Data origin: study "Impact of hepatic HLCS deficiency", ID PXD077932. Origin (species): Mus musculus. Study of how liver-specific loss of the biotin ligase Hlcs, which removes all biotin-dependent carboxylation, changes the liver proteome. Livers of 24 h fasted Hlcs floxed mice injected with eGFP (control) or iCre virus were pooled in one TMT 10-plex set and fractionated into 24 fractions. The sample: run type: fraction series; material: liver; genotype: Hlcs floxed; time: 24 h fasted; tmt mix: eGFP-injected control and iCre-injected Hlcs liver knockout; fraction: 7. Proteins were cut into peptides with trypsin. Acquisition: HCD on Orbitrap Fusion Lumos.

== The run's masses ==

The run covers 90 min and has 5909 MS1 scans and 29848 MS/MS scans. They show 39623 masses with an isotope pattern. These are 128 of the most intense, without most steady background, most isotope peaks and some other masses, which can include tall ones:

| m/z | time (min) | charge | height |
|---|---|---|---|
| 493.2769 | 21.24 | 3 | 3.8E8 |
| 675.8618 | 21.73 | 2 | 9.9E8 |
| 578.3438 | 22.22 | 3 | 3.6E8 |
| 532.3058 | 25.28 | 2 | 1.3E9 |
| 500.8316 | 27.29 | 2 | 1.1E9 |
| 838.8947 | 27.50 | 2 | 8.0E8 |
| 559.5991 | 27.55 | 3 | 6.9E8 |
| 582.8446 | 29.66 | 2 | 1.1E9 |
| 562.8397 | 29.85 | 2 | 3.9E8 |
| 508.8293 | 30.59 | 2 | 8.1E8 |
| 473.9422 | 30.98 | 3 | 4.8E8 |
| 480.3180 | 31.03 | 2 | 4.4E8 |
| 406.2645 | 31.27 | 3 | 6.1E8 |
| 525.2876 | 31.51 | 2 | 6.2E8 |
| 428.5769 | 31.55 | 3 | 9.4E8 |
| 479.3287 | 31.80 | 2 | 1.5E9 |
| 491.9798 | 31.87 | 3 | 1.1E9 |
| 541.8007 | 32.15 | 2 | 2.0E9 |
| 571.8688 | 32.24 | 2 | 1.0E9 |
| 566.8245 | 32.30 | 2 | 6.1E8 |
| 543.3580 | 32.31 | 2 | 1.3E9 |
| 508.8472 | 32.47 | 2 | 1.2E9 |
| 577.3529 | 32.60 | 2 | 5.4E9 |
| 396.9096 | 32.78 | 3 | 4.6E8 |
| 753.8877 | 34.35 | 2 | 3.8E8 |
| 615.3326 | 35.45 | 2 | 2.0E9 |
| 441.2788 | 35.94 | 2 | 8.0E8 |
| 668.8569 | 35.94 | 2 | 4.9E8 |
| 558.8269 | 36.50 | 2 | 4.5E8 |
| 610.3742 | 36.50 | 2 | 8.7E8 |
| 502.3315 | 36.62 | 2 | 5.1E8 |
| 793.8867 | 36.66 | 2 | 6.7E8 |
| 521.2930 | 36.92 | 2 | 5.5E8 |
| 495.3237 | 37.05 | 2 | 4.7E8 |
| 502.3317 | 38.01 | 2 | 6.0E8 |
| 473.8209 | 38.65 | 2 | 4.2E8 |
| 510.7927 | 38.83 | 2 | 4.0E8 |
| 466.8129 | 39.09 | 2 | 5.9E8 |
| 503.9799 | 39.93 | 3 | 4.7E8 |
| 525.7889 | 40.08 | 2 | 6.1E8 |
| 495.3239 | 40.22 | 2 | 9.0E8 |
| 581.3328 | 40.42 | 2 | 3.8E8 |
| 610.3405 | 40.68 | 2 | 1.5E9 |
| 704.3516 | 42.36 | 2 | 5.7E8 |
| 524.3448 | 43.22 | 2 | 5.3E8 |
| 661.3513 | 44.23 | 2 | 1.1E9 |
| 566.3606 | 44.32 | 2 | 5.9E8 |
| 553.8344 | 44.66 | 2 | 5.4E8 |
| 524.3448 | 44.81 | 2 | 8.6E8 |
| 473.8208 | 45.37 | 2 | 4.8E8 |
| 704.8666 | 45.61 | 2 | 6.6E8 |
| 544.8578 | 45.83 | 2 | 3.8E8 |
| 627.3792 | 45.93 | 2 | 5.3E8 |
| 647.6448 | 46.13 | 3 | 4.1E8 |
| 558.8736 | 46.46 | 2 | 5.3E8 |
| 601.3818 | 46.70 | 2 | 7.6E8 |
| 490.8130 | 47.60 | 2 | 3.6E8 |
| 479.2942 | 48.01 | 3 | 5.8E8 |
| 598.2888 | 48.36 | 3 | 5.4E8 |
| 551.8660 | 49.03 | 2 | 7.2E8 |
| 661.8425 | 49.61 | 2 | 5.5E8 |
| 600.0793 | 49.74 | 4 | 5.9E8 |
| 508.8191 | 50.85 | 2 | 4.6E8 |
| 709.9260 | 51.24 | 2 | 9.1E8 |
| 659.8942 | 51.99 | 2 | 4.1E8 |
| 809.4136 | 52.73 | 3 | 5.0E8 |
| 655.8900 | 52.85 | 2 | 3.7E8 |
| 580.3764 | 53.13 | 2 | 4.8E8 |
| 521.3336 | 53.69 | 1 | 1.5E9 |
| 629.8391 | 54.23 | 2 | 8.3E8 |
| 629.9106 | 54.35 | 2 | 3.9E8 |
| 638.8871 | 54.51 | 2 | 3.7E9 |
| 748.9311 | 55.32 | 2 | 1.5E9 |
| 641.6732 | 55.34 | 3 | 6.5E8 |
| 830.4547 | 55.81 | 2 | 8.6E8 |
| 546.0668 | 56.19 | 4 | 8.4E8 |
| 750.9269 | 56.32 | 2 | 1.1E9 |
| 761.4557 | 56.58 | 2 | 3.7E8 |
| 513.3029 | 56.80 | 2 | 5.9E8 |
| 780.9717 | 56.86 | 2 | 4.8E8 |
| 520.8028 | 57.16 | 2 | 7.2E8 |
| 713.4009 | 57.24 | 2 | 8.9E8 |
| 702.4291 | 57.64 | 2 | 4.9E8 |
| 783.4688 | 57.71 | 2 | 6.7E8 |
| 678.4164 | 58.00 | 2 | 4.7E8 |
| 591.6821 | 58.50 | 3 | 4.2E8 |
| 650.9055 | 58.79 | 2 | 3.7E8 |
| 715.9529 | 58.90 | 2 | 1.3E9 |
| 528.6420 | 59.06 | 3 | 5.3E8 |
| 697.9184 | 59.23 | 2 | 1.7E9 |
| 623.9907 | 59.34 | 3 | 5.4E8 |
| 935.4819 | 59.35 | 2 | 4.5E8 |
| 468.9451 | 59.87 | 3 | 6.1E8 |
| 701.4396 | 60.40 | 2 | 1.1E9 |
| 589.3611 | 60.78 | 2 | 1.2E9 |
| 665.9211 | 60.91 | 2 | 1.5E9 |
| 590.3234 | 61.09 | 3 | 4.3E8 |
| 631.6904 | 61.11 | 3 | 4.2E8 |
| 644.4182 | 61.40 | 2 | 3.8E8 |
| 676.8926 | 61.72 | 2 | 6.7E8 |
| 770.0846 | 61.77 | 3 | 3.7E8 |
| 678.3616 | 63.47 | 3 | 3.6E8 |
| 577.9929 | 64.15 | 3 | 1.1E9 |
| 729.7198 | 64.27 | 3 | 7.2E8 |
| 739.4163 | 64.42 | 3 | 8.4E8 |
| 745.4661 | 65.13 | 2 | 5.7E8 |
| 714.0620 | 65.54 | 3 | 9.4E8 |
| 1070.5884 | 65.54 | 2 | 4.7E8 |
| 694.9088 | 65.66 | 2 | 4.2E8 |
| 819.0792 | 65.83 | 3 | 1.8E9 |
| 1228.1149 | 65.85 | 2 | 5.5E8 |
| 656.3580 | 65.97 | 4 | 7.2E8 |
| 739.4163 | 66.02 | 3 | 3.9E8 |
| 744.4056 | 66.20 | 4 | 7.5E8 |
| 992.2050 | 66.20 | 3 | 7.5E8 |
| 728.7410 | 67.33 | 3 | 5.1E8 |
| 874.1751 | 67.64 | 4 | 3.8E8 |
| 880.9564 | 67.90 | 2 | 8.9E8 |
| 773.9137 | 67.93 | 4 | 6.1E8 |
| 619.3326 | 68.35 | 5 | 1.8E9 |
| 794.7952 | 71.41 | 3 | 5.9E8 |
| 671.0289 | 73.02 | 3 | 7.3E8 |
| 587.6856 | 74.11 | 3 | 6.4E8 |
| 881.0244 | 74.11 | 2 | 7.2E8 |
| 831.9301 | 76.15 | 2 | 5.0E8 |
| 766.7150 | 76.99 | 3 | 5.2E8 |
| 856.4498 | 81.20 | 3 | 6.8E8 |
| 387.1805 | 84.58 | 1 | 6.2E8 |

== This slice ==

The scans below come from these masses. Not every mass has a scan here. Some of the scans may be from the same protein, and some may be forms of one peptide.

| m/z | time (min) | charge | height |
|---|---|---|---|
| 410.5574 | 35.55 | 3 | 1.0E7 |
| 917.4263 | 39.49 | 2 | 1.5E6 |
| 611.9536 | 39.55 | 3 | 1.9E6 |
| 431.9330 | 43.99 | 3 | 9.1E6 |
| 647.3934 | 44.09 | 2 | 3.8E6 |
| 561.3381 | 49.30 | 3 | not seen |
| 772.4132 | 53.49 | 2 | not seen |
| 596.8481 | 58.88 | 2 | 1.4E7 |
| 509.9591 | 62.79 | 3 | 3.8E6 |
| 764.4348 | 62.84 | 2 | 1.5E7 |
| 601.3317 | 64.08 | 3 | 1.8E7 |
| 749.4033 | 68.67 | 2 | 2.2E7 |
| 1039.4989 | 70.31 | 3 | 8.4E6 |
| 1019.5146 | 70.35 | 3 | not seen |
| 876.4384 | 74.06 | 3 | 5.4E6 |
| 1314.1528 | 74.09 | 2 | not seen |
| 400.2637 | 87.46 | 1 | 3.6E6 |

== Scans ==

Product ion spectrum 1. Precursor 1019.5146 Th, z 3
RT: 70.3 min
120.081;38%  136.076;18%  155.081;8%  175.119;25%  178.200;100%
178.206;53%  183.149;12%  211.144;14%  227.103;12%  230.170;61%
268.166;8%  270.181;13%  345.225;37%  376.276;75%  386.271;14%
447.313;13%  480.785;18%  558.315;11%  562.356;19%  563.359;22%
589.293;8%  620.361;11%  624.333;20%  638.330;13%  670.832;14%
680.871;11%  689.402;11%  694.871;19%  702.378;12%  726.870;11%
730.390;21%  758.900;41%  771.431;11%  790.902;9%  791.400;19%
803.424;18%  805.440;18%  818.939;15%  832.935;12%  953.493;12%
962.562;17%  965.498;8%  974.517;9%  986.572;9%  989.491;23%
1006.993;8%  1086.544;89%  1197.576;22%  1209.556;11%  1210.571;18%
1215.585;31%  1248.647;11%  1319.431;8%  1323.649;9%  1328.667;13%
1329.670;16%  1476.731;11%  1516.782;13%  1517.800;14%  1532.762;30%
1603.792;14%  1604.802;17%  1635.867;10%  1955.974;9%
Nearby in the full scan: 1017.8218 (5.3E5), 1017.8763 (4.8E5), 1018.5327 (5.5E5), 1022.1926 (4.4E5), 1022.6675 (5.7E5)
Explained peaks: y1 at 175.119 | y3 at 345.225 | y5 at 589.293 | y6 at 702.378 | y7 at 803.424 | y9 at 989.491 | y10 at 1086.544 | y11 at 1215.585 | y12 at 1328.667 | y14 at 1532.762 | y15 at 1603.792 | b1 at 386.271 | b10^2+ at 726.870 | b12^2+ at 790.902 | y11-18 at 1197.576 | Imm-F at 120.081 | whole tag at 230.170 | b12^2+ 13C at 791.400 | y12 13C at 1329.670 | y15 13C at 1604.802
Sequence: [TMT6plex]-RFPPGM[Oxidation]FTC[Carbamidomethyl]LAGFIEPGETIEDAVR selected as M+1 - likely, 80% or [TMT6plex]-RFPP[Oxidation]GMFTC[Carbamidomethyl]LAGFIEPGETIEDAVR selected as M+1 - unlikely, 20%
The fragments leave the site open.

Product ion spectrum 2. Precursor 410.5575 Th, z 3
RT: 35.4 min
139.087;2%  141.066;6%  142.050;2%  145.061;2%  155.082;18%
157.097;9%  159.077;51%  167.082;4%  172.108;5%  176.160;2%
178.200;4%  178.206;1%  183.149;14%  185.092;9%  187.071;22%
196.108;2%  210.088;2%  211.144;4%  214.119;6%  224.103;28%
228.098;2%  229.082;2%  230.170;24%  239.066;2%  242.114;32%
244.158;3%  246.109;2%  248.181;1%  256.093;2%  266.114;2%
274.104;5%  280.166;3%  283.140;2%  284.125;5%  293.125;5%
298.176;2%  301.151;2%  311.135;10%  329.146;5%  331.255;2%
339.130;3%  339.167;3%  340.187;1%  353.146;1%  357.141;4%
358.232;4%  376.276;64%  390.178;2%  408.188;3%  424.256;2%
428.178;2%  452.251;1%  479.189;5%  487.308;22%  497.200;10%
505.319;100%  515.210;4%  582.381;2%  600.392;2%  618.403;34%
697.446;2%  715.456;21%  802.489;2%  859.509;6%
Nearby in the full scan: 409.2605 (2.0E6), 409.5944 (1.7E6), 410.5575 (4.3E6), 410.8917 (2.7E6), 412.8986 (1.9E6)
Explained peaks: y1 at 376.276 | y2 at 505.319 | y3 at 618.403 | y4 at 715.456 | y4^2+ at 358.232 | y5 at 802.489 | y6 at 859.509 | b2 at 187.071 | b3 at 274.104 | b5 at 428.178 | b6 at 515.210 | y2-18 at 487.308 | y2-18^2+ at 244.158 | y3-18 at 600.392 | y4-18 at 697.446 | b3-18 at 256.093 | b4-18 at 353.146 | b6-18 at 497.200 | a2 at 159.077 | a3 at 246.109 | internal GS at 145.061 | internal PG at 155.082 | internal SP-28 at 157.097 | internal SP-18 at 167.082 | internal PL-28 at 183.149 | internal SP at 185.092 | internal PL at 211.144 | internal SPG-18 at 224.103 | internal SPG at 242.114 | internal SPL-18 at 280.166 | internal SPL at 298.176 | internal SPGS at 329.146 | internal PGSP at 339.167 | internal PLE at 340.187 | internal PGSPL at 452.251 | whole tag at 230.170
Sequence: DASPGSPLEK[TMT6plex] - confident, 99%

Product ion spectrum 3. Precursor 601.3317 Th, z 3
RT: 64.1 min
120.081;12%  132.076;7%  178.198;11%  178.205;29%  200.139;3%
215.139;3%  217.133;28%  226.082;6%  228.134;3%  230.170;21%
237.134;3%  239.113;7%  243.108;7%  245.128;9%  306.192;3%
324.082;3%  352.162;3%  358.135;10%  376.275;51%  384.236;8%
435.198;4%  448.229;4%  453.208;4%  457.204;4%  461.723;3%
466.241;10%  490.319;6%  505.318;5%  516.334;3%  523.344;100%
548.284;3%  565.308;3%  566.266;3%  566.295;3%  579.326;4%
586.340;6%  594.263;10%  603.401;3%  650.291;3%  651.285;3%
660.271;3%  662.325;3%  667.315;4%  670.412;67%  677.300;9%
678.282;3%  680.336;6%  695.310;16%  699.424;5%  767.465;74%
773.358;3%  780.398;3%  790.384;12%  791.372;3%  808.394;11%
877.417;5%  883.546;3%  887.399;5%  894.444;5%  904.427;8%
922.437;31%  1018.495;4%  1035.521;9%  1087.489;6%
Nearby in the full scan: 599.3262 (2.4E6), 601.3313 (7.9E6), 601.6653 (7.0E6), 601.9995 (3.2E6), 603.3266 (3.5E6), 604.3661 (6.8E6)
Explained peaks: y1 at 376.275 | y2 at 523.344 | y3 at 670.412 | y4 at 767.465 | y4^2+ at 384.236 | b2 at 243.108 | b3 at 358.135 | b4 at 457.204 | b5 at 594.263 | b6 at 695.310 | b7 at 808.394 | b8 at 922.437 | b8^2+ at 461.723 | b9 at 1035.521 | b2-17 at 226.082 | b6-18 at 677.300 | b6-17 at 678.282 | b7-18 at 790.384 | b7-17 at 791.372 | b8-18 at 904.427 | b8-17^2+ at 453.208 | b9-17 at 1018.495 | a5 at 566.266 | a6 at 667.315 | a7 at 780.398 | a8 at 894.444 | internal IN-28 at 200.139 | internal TI at 215.139 | internal PF-28 at 217.133 | internal IN at 228.134 | internal VH at 237.134 | internal HT at 239.113 | internal PF at 245.128 | internal DVH at 352.162 | internal HTIN at 466.241 | Imm-F at 120.081 | whole tag at 230.170
Sequence: NQDVHTINLPFFK[TMT6plex] - confident, 99%

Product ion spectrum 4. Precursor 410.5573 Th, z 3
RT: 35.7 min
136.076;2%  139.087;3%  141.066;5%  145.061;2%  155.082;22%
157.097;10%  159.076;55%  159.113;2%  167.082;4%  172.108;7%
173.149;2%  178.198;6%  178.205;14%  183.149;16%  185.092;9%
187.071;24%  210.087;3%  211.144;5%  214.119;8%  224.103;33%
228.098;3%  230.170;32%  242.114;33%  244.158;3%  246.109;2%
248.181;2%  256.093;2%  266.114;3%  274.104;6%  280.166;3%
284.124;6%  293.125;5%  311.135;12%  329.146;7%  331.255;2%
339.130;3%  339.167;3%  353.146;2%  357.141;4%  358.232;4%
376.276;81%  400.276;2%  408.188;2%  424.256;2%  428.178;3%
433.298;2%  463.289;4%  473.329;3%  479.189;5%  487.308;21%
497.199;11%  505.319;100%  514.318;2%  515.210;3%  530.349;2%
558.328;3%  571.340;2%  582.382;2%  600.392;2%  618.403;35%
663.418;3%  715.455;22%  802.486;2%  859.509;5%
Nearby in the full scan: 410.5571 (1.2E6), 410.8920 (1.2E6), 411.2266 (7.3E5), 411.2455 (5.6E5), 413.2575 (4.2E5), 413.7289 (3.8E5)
Same precursor as scan 2 and at about the same time. The peaks in common include scan 2's b6, y1, y2, y3, y4, y4^2+, y5 and y6.
Explained peaks: y1 at 376.276 | y2 at 505.319 | y3 at 618.403 | y4 at 715.455 | y4^2+ at 358.232 | y5 at 802.486 | y6 at 859.509 | b2 at 187.071 | b3 at 274.104 | b5 at 428.178 | b6 at 515.210 | y2-18 at 487.308 | y2-18^2+ at 244.158 | y3-18 at 600.392 | b3-18 at 256.093 | b4-18 at 353.146 | b6-18 at 497.199 | a2 at 159.076 | a3 at 246.109 | internal GS at 145.061 | internal PG at 155.082 | internal SP-28 at 157.097 | internal SP-18 at 167.082 | internal PL-28 at 183.149 | internal SP at 185.092 | internal PL at 211.144 | internal SPG-18 at 224.103 | internal SPG at 242.114 | internal SPGS at 329.146 | internal PGSP at 339.167 | whole tag at 230.170
Sequence: DASPGSPLEK[TMT6plex] - confident, 99%

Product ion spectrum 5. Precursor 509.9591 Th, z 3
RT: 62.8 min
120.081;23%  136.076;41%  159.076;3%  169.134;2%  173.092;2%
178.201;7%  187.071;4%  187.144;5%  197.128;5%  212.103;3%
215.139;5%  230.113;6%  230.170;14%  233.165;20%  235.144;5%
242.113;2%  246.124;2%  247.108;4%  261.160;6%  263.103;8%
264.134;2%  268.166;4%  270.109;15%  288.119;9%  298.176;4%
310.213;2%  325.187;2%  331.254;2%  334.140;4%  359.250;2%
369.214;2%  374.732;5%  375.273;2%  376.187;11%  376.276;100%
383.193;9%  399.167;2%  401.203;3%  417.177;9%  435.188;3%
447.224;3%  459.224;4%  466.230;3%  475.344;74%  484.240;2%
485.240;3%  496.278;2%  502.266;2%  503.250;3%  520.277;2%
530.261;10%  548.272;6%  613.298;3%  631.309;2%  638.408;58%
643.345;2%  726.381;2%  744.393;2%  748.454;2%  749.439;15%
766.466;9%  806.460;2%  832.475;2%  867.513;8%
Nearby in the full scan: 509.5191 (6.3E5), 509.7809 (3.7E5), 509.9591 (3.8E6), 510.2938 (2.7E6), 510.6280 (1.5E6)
Explained peaks: y1 at 376.276 | y2 at 475.344 | y3 at 638.408 | y4 at 766.466 | y5 at 867.513 | b2 at 261.160 | b3 at 376.187 | b4 at 447.224 | b5 at 548.272 | y1-17 at 359.250 | y4-18 at 748.454 | y4-17 at 749.439 | b5-18 at 530.261 | b6-18 at 643.345 | b7-18 at 744.393 | a2 at 233.165 | a5 at 520.277 | internal DA-28 at 159.076 | internal AT at 173.092 | internal DA at 187.071 | internal TL-28 at 187.144 | internal TL-18 at 197.128 | internal TQ-18 at 212.103 | internal TL at 215.139 | internal TQ at 230.113 | internal FD at 263.103 | internal DAT-18 at 270.109 | internal DAT at 288.119 | internal FDA at 334.140 | internal DATL at 401.203 | internal FDAT at 435.188 | Imm-F at 120.081 | Imm-Y at 136.076 | whole tag at 230.170
Sequence: LFDATLTQYVK[TMT6plex] - confident, 99%

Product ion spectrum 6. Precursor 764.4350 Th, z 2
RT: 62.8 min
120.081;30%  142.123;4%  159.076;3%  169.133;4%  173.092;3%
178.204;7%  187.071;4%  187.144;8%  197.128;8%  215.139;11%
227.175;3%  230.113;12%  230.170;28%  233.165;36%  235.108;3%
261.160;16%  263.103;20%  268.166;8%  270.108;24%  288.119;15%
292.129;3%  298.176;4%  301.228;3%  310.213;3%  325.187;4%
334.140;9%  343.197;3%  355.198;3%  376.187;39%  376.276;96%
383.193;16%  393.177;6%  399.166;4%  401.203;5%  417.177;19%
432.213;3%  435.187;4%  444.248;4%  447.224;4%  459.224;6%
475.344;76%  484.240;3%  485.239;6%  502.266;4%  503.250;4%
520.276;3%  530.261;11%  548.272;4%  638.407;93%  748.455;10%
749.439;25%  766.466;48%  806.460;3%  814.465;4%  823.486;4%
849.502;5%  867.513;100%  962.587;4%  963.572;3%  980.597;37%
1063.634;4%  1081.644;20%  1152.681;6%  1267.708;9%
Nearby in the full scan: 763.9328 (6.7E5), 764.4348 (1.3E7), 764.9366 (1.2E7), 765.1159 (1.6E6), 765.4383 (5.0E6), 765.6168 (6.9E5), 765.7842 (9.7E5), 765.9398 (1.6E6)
The same neutral mass as scan 5, at another charge and at about the same time. Recurring here: that scan's b3, b4, b5, y1, y2, y3, y4 and y5.
Explained peaks: y1 at 376.276 | y2 at 475.344 | y3 at 638.407 | y4 at 766.466 | y5 at 867.513 | y6 at 980.597 | y7 at 1081.644 | y8 at 1152.681 | y9 at 1267.708 | b2 at 261.160 | b3 at 376.187 | b4 at 447.224 | b5 at 548.272 | y4-18 at 748.455 | y4-17 at 749.439 | y5-18 at 849.502 | y6-18 at 962.587 | y6-17 at 963.572 | y7-18 at 1063.634 | b5-18 at 530.261 | a2 at 233.165 | a5 at 520.276 | internal DA-28 at 159.076 | internal AT at 173.092 | internal DA at 187.071 | internal TL-28 at 187.144 | internal TL-18 at 197.128 | internal TL at 215.139 | internal TQ at 230.113 | internal FD-28 at 235.108 | internal FD at 263.103 | internal DAT-18 at 270.108 | internal DAT at 288.119 | internal QY at 292.129 | internal LTQ-18 at 325.187 | internal FDA at 334.140 | internal LTQ at 343.197 | internal TQY at 393.177 | internal DATL at 401.203 | internal FDAT at 435.187 | internal TLTQ at 444.248 | Imm-F at 120.081 | whole tag at 230.170
Sequence: LFDATLTQYVK[TMT6plex] - confident, 99%

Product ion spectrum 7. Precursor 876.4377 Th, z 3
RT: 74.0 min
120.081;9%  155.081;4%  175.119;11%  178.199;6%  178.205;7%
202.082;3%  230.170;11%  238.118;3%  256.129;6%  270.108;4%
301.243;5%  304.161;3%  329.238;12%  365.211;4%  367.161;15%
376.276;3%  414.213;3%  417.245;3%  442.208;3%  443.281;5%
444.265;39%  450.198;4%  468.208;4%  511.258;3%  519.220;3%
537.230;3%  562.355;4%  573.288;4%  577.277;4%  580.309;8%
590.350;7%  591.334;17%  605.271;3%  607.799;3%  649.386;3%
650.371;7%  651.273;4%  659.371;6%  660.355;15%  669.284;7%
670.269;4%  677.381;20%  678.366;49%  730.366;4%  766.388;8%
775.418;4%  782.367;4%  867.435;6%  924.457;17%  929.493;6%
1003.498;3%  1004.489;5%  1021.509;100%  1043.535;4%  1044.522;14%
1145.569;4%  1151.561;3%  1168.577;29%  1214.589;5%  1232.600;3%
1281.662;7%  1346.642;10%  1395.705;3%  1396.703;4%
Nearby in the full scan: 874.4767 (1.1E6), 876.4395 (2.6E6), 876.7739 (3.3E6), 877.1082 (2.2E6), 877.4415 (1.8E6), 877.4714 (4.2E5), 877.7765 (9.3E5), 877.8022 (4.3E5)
Explained peaks: y1 at 175.119 | y2 at 304.161 | y3 at 417.245 | y4 at 580.309 | y5 at 766.388 | y6 at 867.435 | y7 at 924.457 | y8 at 1021.509 | y8^2+ at 511.258 | y9 at 1168.577 | y10 at 1281.662 | y11 at 1395.705 | b1 at 329.238 | b2 at 444.265 | b3 at 591.334 | b4 at 678.366 | b5 at 775.418 | b7 at 929.493 | b8 at 1044.522 | b9 at 1145.569 | b10 at 1232.600 | b11 at 1346.642 | y8-18 at 1003.498 | y8-17 at 1004.489 | y9-17 at 1151.561 | b4-18 at 660.355 | b10-18 at 1214.589 | a1 at 301.243 | a4 at 650.371 | internal PG at 155.081 | internal SN at 202.082 | internal PGT-18 at 238.118 | internal PGT at 256.129 | internal PGD at 270.108 | internal PPGD at 367.161 | internal PGTW at 442.208 | internal PPGDT at 468.208 | internal PGTWY at 605.271 | Imm-F at 120.081 | whole tag at 230.170 | y11 13C at 1396.703
Sequence: [TMT6plex]-VN[Deamidated]FSPPGDTSNLFPGTWYLER - confident, 98%

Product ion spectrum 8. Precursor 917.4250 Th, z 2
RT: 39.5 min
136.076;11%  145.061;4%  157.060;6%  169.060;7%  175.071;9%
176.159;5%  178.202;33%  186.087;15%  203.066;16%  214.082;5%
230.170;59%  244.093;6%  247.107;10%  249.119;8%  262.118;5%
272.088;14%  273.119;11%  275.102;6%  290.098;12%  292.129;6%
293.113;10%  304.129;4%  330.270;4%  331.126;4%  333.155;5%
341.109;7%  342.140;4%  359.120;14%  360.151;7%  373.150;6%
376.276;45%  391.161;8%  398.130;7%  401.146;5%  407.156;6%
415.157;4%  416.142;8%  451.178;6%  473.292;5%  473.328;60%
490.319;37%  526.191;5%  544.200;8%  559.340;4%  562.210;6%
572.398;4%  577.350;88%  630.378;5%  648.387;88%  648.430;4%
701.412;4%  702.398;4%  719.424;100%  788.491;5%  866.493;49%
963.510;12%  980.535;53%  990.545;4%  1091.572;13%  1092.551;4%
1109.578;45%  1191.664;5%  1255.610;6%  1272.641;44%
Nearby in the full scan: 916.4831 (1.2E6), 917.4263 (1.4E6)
Explained peaks: y1 at 376.276 | y2 at 490.319 | y3 at 577.350 | y4 at 648.387 | y5 at 719.424 | y6 at 866.493 | y7 at 980.535 | y8 at 1109.578 | y9 at 1272.641 | b2 at 203.066 | b3 at 290.098 | b6 at 562.210 | y2-17 at 473.292 | y3-18 at 559.340 | y4-18 at 630.378 | y5-18 at 701.412 | y5-17 at 702.398 | y7-17 at 963.510 | y8-18 at 1091.572 | y8-17 at 1092.551 | y9-17 at 1255.610 | b3-18 at 272.088 | b4-18 at 359.120 | b5-18 at 416.142 | b6-18 at 544.200 | a2 at 175.071 | internal SG at 145.061 | internal GQ at 186.087 | internal EN at 244.093 | internal NF at 262.118 | internal SGQ at 273.119 | internal YE-18 at 275.102 | internal QY at 292.129 | internal YE at 293.113 | internal NFA at 333.155 | internal SSGQ at 360.151 | internal ENF-18 at 373.150 | internal ENF at 391.161 | internal YEN at 407.156 | Imm-Y at 136.076 | whole tag at 230.170
Sequence: SDSSGQYENFAASNK[TMT6plex] - confident, 99%

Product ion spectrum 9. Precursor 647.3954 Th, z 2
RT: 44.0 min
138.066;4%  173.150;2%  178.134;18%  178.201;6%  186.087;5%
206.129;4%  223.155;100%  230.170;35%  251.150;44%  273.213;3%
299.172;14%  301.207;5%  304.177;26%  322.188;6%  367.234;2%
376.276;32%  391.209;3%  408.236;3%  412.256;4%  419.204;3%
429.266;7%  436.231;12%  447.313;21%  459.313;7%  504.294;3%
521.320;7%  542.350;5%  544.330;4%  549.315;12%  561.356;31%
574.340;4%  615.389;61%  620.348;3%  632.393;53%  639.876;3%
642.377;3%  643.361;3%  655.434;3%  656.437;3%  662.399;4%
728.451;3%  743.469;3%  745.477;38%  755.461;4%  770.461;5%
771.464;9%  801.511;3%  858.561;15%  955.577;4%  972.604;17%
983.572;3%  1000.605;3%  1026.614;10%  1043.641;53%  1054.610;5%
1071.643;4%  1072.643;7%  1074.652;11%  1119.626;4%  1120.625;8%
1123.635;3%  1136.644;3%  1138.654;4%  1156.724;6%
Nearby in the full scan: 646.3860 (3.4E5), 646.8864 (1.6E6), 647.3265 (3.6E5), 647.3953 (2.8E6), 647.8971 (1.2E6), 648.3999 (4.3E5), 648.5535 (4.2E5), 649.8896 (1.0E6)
Explained peaks: y1 at 376.276 | y2 at 447.313 | y3 at 561.356 | y4 at 632.393 | y5 at 745.477 | y6 at 858.561 | y7 at 972.604 | y8 at 1043.641 | y9 at 1156.724 | b2 at 251.150 | b3 at 322.188 | b4 at 436.231 | b5 at 549.315 | b6 at 662.399 | y3-17 at 544.330 | y5-17 at 728.451 | y7-17 at 955.577 | y8-17 at 1026.614 | b3-18 at 304.177 | b4-17 at 419.204 | a2 at 223.155 | a4 at 408.236 | a5 at 521.320 | internal AN at 186.087 | internal IAN at 299.172 | internal IANL at 412.256 | whole tag at 230.170
Sequence: HIANLLANAK[TMT6plex] - confident, 99%

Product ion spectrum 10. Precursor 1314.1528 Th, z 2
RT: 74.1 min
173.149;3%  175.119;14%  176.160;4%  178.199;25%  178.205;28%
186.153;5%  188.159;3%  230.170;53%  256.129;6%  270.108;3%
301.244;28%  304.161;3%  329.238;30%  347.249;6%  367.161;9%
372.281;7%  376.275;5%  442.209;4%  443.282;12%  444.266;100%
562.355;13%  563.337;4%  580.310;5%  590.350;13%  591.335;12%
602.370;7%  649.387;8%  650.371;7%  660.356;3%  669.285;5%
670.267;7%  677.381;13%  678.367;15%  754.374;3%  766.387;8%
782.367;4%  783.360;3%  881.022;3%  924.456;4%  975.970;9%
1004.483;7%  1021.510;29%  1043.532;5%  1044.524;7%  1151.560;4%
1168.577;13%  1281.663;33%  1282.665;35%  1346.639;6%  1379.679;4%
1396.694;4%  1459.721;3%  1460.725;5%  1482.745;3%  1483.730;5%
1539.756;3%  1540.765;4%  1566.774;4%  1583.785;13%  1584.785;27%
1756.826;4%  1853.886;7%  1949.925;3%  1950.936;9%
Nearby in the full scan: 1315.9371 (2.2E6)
The same neutral mass as scan 7, at another charge and at about the same time. A modification may sit on another residue here, which would move the fragments between the two sites. Shared peaks include scan 7's y1, y2, y4, y5, y7, y8, y9 and y10.
Explained peaks: y1 at 175.119 | y2 at 304.161 | y4 at 580.310 | y5 at 766.387 | y7 at 924.456 | y8 at 1021.510 | y9 at 1168.577 | y10 at 1281.663 | y11 at 1396.694 | y12 at 1483.730 | y13 at 1584.785 | y15 at 1756.826 | y16 at 1853.886 | y17 at 1950.936 | y17^2+ at 975.970 | b1 at 329.238 | b2 at 443.282 | b3 at 590.350 | b4 at 677.381 | b8 at 1043.532 | b11 at 1346.639 | b12 at 1459.721 | y8-17 at 1004.483 | y9-17 at 1151.560 | y13-18 at 1566.774 | b4-17 at 660.356 | a1 at 301.244 | a3 at 562.355 | a4 at 649.387 | internal PGT at 256.129 | internal PGD at 270.108 | internal PPGD at 367.161 | internal PGTW at 442.209 | whole tag at 230.170 | y10 13C at 1282.665 | b12 13C at 1460.725
Sequence: [TMT6plex]-VNFSPPGDTSN[Deamidated]LFPGTWYLER - confident, 98%

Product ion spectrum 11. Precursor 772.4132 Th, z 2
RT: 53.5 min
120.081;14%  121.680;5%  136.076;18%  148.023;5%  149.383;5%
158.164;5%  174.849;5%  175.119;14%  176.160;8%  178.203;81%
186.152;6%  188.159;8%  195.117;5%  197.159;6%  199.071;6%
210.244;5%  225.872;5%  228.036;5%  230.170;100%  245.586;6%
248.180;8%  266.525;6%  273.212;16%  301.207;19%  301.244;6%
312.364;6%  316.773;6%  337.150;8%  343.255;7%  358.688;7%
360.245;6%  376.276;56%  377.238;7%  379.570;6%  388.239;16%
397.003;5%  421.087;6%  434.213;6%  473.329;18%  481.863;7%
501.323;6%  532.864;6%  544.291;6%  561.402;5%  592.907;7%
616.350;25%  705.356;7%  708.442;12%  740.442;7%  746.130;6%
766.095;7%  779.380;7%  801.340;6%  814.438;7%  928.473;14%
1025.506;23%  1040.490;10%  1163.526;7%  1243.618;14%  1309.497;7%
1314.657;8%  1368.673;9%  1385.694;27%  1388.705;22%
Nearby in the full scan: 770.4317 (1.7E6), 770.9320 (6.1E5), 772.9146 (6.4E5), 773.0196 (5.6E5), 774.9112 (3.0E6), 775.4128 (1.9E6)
Explained peaks: y1 at 376.276 | y5 at 928.473 | y8 at 1243.618 | b1 at 301.207 | b2 at 388.239 | b3 at 501.323 | b4 at 616.350 | b5 at 779.380 | b7 at 1040.490 | a1 at 273.212 | a2 at 360.245 | a3 at 473.329 | Imm-F at 120.081 | whole tag at 230.170
Sequence: [TMT6plex]-ASLDM[Dioxidation]FNQK[TMT6plex] - probable, 90%

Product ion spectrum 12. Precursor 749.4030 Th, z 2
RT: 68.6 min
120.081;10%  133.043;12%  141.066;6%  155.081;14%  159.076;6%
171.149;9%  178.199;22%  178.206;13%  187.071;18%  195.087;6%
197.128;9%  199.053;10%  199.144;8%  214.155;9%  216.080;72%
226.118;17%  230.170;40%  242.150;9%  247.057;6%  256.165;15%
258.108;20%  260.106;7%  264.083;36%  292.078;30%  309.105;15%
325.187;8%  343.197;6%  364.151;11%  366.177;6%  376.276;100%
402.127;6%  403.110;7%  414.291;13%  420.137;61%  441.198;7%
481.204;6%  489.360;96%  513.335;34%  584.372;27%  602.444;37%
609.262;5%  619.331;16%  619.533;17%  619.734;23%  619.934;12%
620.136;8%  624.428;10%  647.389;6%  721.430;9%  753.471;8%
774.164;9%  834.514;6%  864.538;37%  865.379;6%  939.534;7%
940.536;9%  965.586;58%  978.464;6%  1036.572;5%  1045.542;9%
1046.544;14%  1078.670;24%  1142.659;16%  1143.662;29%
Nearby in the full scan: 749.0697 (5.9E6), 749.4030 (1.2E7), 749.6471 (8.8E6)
Explained peaks: y1 at 376.276 | y2 at 489.360 | y3 at 602.444 | y5 at 864.538 | y6 at 965.586 | y7 at 1078.670 | b2 at 292.078 | b3 at 420.137 | b3-18 at 402.127 | b3-17 at 403.110 | a1 at 133.043 | a2 at 264.083 | internal QL-28 at 214.155 | internal QL at 242.150 | internal MQ at 260.106 | internal QLT-18 at 325.187 | internal QLT at 343.197 | internal TDF at 364.151 | Imm-F at 120.081 | whole tag at 230.170
Sequence: C[Carbamidomethyl]MQLTDFILK[TMT6plex] - confident, 99%

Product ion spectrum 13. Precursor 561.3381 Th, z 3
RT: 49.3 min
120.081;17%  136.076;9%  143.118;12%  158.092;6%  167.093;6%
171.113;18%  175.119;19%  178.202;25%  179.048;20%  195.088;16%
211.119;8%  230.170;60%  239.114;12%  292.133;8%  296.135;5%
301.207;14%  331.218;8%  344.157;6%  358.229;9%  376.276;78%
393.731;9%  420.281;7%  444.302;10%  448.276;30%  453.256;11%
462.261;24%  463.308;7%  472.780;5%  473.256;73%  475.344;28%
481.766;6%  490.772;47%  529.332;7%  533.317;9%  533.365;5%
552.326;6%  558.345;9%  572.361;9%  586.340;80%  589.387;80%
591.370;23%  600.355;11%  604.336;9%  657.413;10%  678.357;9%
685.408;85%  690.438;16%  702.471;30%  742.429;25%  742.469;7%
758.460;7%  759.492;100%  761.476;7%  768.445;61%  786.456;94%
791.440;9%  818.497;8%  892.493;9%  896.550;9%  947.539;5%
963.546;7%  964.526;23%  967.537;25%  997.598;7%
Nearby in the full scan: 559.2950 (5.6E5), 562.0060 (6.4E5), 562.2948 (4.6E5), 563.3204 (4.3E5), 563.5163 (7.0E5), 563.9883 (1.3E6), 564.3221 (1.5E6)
Explained peaks: y1 at 376.276 | y2 at 475.344 | y3 at 589.387 | y4 at 702.471 | y5 at 759.492 | y6 at 896.550 | y7 at 997.598 | b1 at 358.229 | b2 at 473.256 | b3 at 586.340 | b4 at 685.408 | b5 at 786.456 | b6^2+ at 462.261 | b7^2+ at 490.772 | b9^2+ at 604.336 | y3-17 at 572.361 | y5-17 at 742.469 | b5-18 at 768.445 | b6-18^2+ at 453.256 | b7-18^2+ at 481.766 | a3 at 558.345 | a4 at 657.413 | a5 at 758.460 | internal GI-28 at 143.118 | internal HG-28 at 167.093 | internal GI at 171.113 | internal HG at 195.088 | internal TH-28 at 211.119 | internal TH at 239.114 | internal THG at 296.135 | whole tag at 230.170
Sequence: [TMT6plex]-QDLVTHGINVK[TMT6plex] - confident, 99%

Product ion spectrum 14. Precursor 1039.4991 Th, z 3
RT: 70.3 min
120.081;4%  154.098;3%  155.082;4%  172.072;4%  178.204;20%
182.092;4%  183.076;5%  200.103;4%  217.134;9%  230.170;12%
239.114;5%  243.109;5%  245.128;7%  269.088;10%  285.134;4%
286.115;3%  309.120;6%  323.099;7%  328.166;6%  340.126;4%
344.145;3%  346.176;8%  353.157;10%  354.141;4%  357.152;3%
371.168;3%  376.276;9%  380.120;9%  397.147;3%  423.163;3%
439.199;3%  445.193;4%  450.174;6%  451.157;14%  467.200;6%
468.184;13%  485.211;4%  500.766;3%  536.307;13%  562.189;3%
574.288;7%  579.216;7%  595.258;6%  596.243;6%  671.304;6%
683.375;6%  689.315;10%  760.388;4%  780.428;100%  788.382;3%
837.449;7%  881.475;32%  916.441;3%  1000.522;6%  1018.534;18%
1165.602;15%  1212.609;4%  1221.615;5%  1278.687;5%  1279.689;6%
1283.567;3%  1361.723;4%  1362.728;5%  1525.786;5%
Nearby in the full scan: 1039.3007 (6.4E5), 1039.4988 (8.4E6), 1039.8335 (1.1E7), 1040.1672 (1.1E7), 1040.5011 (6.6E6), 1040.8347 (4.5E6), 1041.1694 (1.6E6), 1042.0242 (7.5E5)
Explained peaks: y1 at 376.276 | y2 at 536.307 | y3 at 683.375 | y4 at 780.428 | y5 at 881.475 | y6 at 1018.534 | y7 at 1165.602 | y8 at 1278.687 | b2 at 200.103 | b4 at 371.168 | b5 at 485.211 | y6-18 at 1000.522 | y6-18^2+ at 500.766 | y9-64 at 1361.723 | b2-18 at 182.092 | b2-17 at 183.076 | b3-18 at 239.114 | b4-18 at 353.157 | b4-17 at 354.141 | b5-18 at 467.200 | b5-17 at 468.184 | b6-18 at 595.258 | b6-17 at 596.243 | b12-18 at 1283.567 | internal GN at 172.072 | internal PF-28 at 217.134 | internal NQ at 243.109 | internal PF at 245.128 | internal FH at 285.134 | internal GNN at 286.115 | internal PFT-18 at 328.166 | internal LDD at 344.145 | internal PFT at 346.176 | internal NNQ at 357.152 | internal TLDD at 445.193 | internal PFTLD at 574.288 | internal PFTLDD at 689.315 | Imm-F at 120.081 | whole tag at 230.170 | y8 13C at 1279.689 | y9-64 13C at 1362.728
Sequence: QAGNNQPFTLDDVQYM[Oxidation]IFHTPFC[Carbamidomethyl]K[TMT6plex] - probable, 90%

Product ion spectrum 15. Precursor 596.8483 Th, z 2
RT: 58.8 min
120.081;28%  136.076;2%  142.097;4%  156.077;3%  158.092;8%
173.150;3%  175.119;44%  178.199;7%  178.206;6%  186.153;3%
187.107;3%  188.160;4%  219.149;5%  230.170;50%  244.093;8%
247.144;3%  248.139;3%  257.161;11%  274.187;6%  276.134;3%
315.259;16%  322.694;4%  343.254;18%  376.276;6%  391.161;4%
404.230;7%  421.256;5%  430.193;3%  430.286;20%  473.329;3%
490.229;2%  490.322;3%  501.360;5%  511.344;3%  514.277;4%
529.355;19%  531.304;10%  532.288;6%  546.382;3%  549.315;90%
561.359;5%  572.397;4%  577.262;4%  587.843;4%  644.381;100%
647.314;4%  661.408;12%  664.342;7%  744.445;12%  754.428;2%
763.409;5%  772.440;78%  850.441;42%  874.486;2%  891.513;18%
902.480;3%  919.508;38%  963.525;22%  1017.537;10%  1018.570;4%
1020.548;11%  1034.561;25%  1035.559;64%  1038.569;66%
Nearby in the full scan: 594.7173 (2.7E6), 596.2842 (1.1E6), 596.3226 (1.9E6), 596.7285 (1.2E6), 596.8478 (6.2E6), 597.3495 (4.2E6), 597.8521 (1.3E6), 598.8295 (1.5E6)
Explained peaks: y1 at 175.119 | y2 at 274.187 | y3 at 421.256 | y4 at 549.315 | y5 at 664.342 | y6 at 763.409 | y7 at 850.441 | b1 at 343.254 | b2 at 430.286 | b3 at 529.355 | b4 at 644.381 | b5 at 772.440 | b6 at 919.508 | b7 at 1018.570 | y1-17 at 158.092 | y2-17 at 257.161 | y3-17 at 404.230 | y4-18 at 531.304 | y4-17 at 532.288 | y5-17 at 647.314 | b3-18 at 511.344 | b5-18 at 754.428 | b6-17 at 902.480 | a1 at 315.259 | a3 at 501.360 | a5 at 744.445 | a6 at 891.513 | p-18^2+ at 587.843 | internal SV at 187.107 | internal FV-28 at 219.149 | internal DQ at 244.093 | internal FV at 247.144 | internal QF-28 at 248.139 | internal QF at 276.134 | internal DQF at 391.161 | internal SVDQ at 430.193 | internal VDQF at 490.229 | Imm-F at 120.081 | whole tag at 230.170
Sequence: [TMT6plex]-LSVDQFVR - confident, 99%

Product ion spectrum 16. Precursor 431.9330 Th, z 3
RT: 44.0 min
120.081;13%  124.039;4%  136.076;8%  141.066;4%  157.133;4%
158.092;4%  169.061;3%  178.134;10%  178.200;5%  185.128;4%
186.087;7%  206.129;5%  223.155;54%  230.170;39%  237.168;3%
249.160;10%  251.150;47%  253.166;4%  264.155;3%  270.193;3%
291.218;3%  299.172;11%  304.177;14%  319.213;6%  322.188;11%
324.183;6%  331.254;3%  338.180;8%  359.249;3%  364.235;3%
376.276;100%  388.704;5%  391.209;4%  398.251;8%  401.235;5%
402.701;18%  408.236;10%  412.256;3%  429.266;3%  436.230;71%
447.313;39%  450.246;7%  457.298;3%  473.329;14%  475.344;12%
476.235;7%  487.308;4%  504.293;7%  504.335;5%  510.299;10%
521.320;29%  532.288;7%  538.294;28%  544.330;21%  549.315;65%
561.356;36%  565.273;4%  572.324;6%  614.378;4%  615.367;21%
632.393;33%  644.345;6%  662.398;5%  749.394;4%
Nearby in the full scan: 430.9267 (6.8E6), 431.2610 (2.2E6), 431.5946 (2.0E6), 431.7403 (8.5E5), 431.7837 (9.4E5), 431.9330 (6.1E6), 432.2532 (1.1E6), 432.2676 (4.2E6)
Same neutral mass as scan 9, at another charge and at about the same time. Shared peaks include that scan's b3, b4, b5, b6, y1, y2, y3 and y4.
Explained peaks: y1 at 376.276 | y2 at 447.313 | y3 at 561.356 | y4 at 632.393 | b2 at 251.150 | b3 at 322.188 | b4 at 436.230 | b5 at 549.315 | b6 at 662.398 | y1-17 at 359.249 | y3-17 at 544.330 | y4-18 at 614.378 | y4-17 at 615.367 | b3-18 at 304.177 | b5-17 at 532.288 | a2 at 223.155 | a4 at 408.236 | a5 at 521.320 | internal IA-28 at 157.133 | internal AN-28 at 158.092 | internal IA at 185.128 | internal AN at 186.087 | internal IAN at 299.172 | internal IANL at 412.256 | whole tag at 230.170
Sequence: HIANLLANAK[TMT6plex] - confident, 99%

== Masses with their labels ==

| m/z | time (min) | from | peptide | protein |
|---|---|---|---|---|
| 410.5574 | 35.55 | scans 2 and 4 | DASPGSPLEK[TMT6plex] | Hmgcs2 |
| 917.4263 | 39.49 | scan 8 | SDSSGQYENFAASNK[TMT6plex] | Apob |
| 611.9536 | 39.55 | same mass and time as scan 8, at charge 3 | SDSSGQYENFAASNK[TMT6plex] | Apob |
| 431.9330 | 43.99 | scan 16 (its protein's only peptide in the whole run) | HIANLLANAK[TMT6plex] | Nudt12 (rests on one peptide) |
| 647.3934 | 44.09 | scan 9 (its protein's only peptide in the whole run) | HIANLLANAK[TMT6plex] | Nudt12 (rests on one peptide) |
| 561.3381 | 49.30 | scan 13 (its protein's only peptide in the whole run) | [TMT6plex]-QDLVTHGINVK[TMT6plex] | Cars2 (rests on one peptide) |
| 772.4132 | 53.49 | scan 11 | [TMT6plex]-ASLDM[Dioxidation]FNQK[TMT6plex] | Hmgcs2 |
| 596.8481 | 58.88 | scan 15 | [TMT6plex]-LSVDQFVR | Apob |
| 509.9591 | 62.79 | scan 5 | LFDATLTQYVK[TMT6plex] | Ttc38 |
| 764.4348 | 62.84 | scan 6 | LFDATLTQYVK[TMT6plex] | Ttc38 |
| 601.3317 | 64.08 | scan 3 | NQDVHTINLPFFK[TMT6plex] | Apob |
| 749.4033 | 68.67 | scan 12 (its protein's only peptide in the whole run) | C[Carbamidomethyl]MQLTDFILK[TMT6plex] | Rpl14 (rests on one peptide) |
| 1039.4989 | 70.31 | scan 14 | QAGNNQPFTLDDVQYM[Oxidation]IFHTPFC[Carbamidomethyl]K[TMT6plex] | Hmgcs2 |
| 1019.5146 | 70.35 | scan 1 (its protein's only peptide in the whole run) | [TMT6plex]-RFPPGM[Oxidation]FTC[Carbamidomethyl]LAGFIEPGETIEDAVR selected as M+1 (site uncertain) | Nudt12 (rests on one peptide) |
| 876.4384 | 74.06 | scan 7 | [TMT6plex]-VN[Deamidated]FSPPGDTSNLFPGTWYLER | Hmgcs2 |
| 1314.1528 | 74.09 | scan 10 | [TMT6plex]-VNFSPPGDTSN[Deamidated]LFPGTWYLER | Hmgcs2 |
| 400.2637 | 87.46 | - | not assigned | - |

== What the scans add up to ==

- Scans 1, 9 and 16: 2 peptides of NAD-capped RNA hydrolase NUDT12 (Nudt12, Q9DCN1). These scans cover residues 93-102 and 344-368 of its 462 residues.
- Scans 2, 4, 7, 10, 11 and 14: 4 peptides of Hydroxymethylglutaryl-CoA synthase, mitochondrial (Hmgcs2, P54869). These scans cover residues 283-306, 359-367, 428-437 and 474-494 of its 508 residues.
- Scans 3, 8 and 15: 3 peptides of Apolipoprotein B-100 (Apob, E9Q414). These scans cover residues 1572-1586, 2062-2074 and 2101-2108 of its 4505 residues.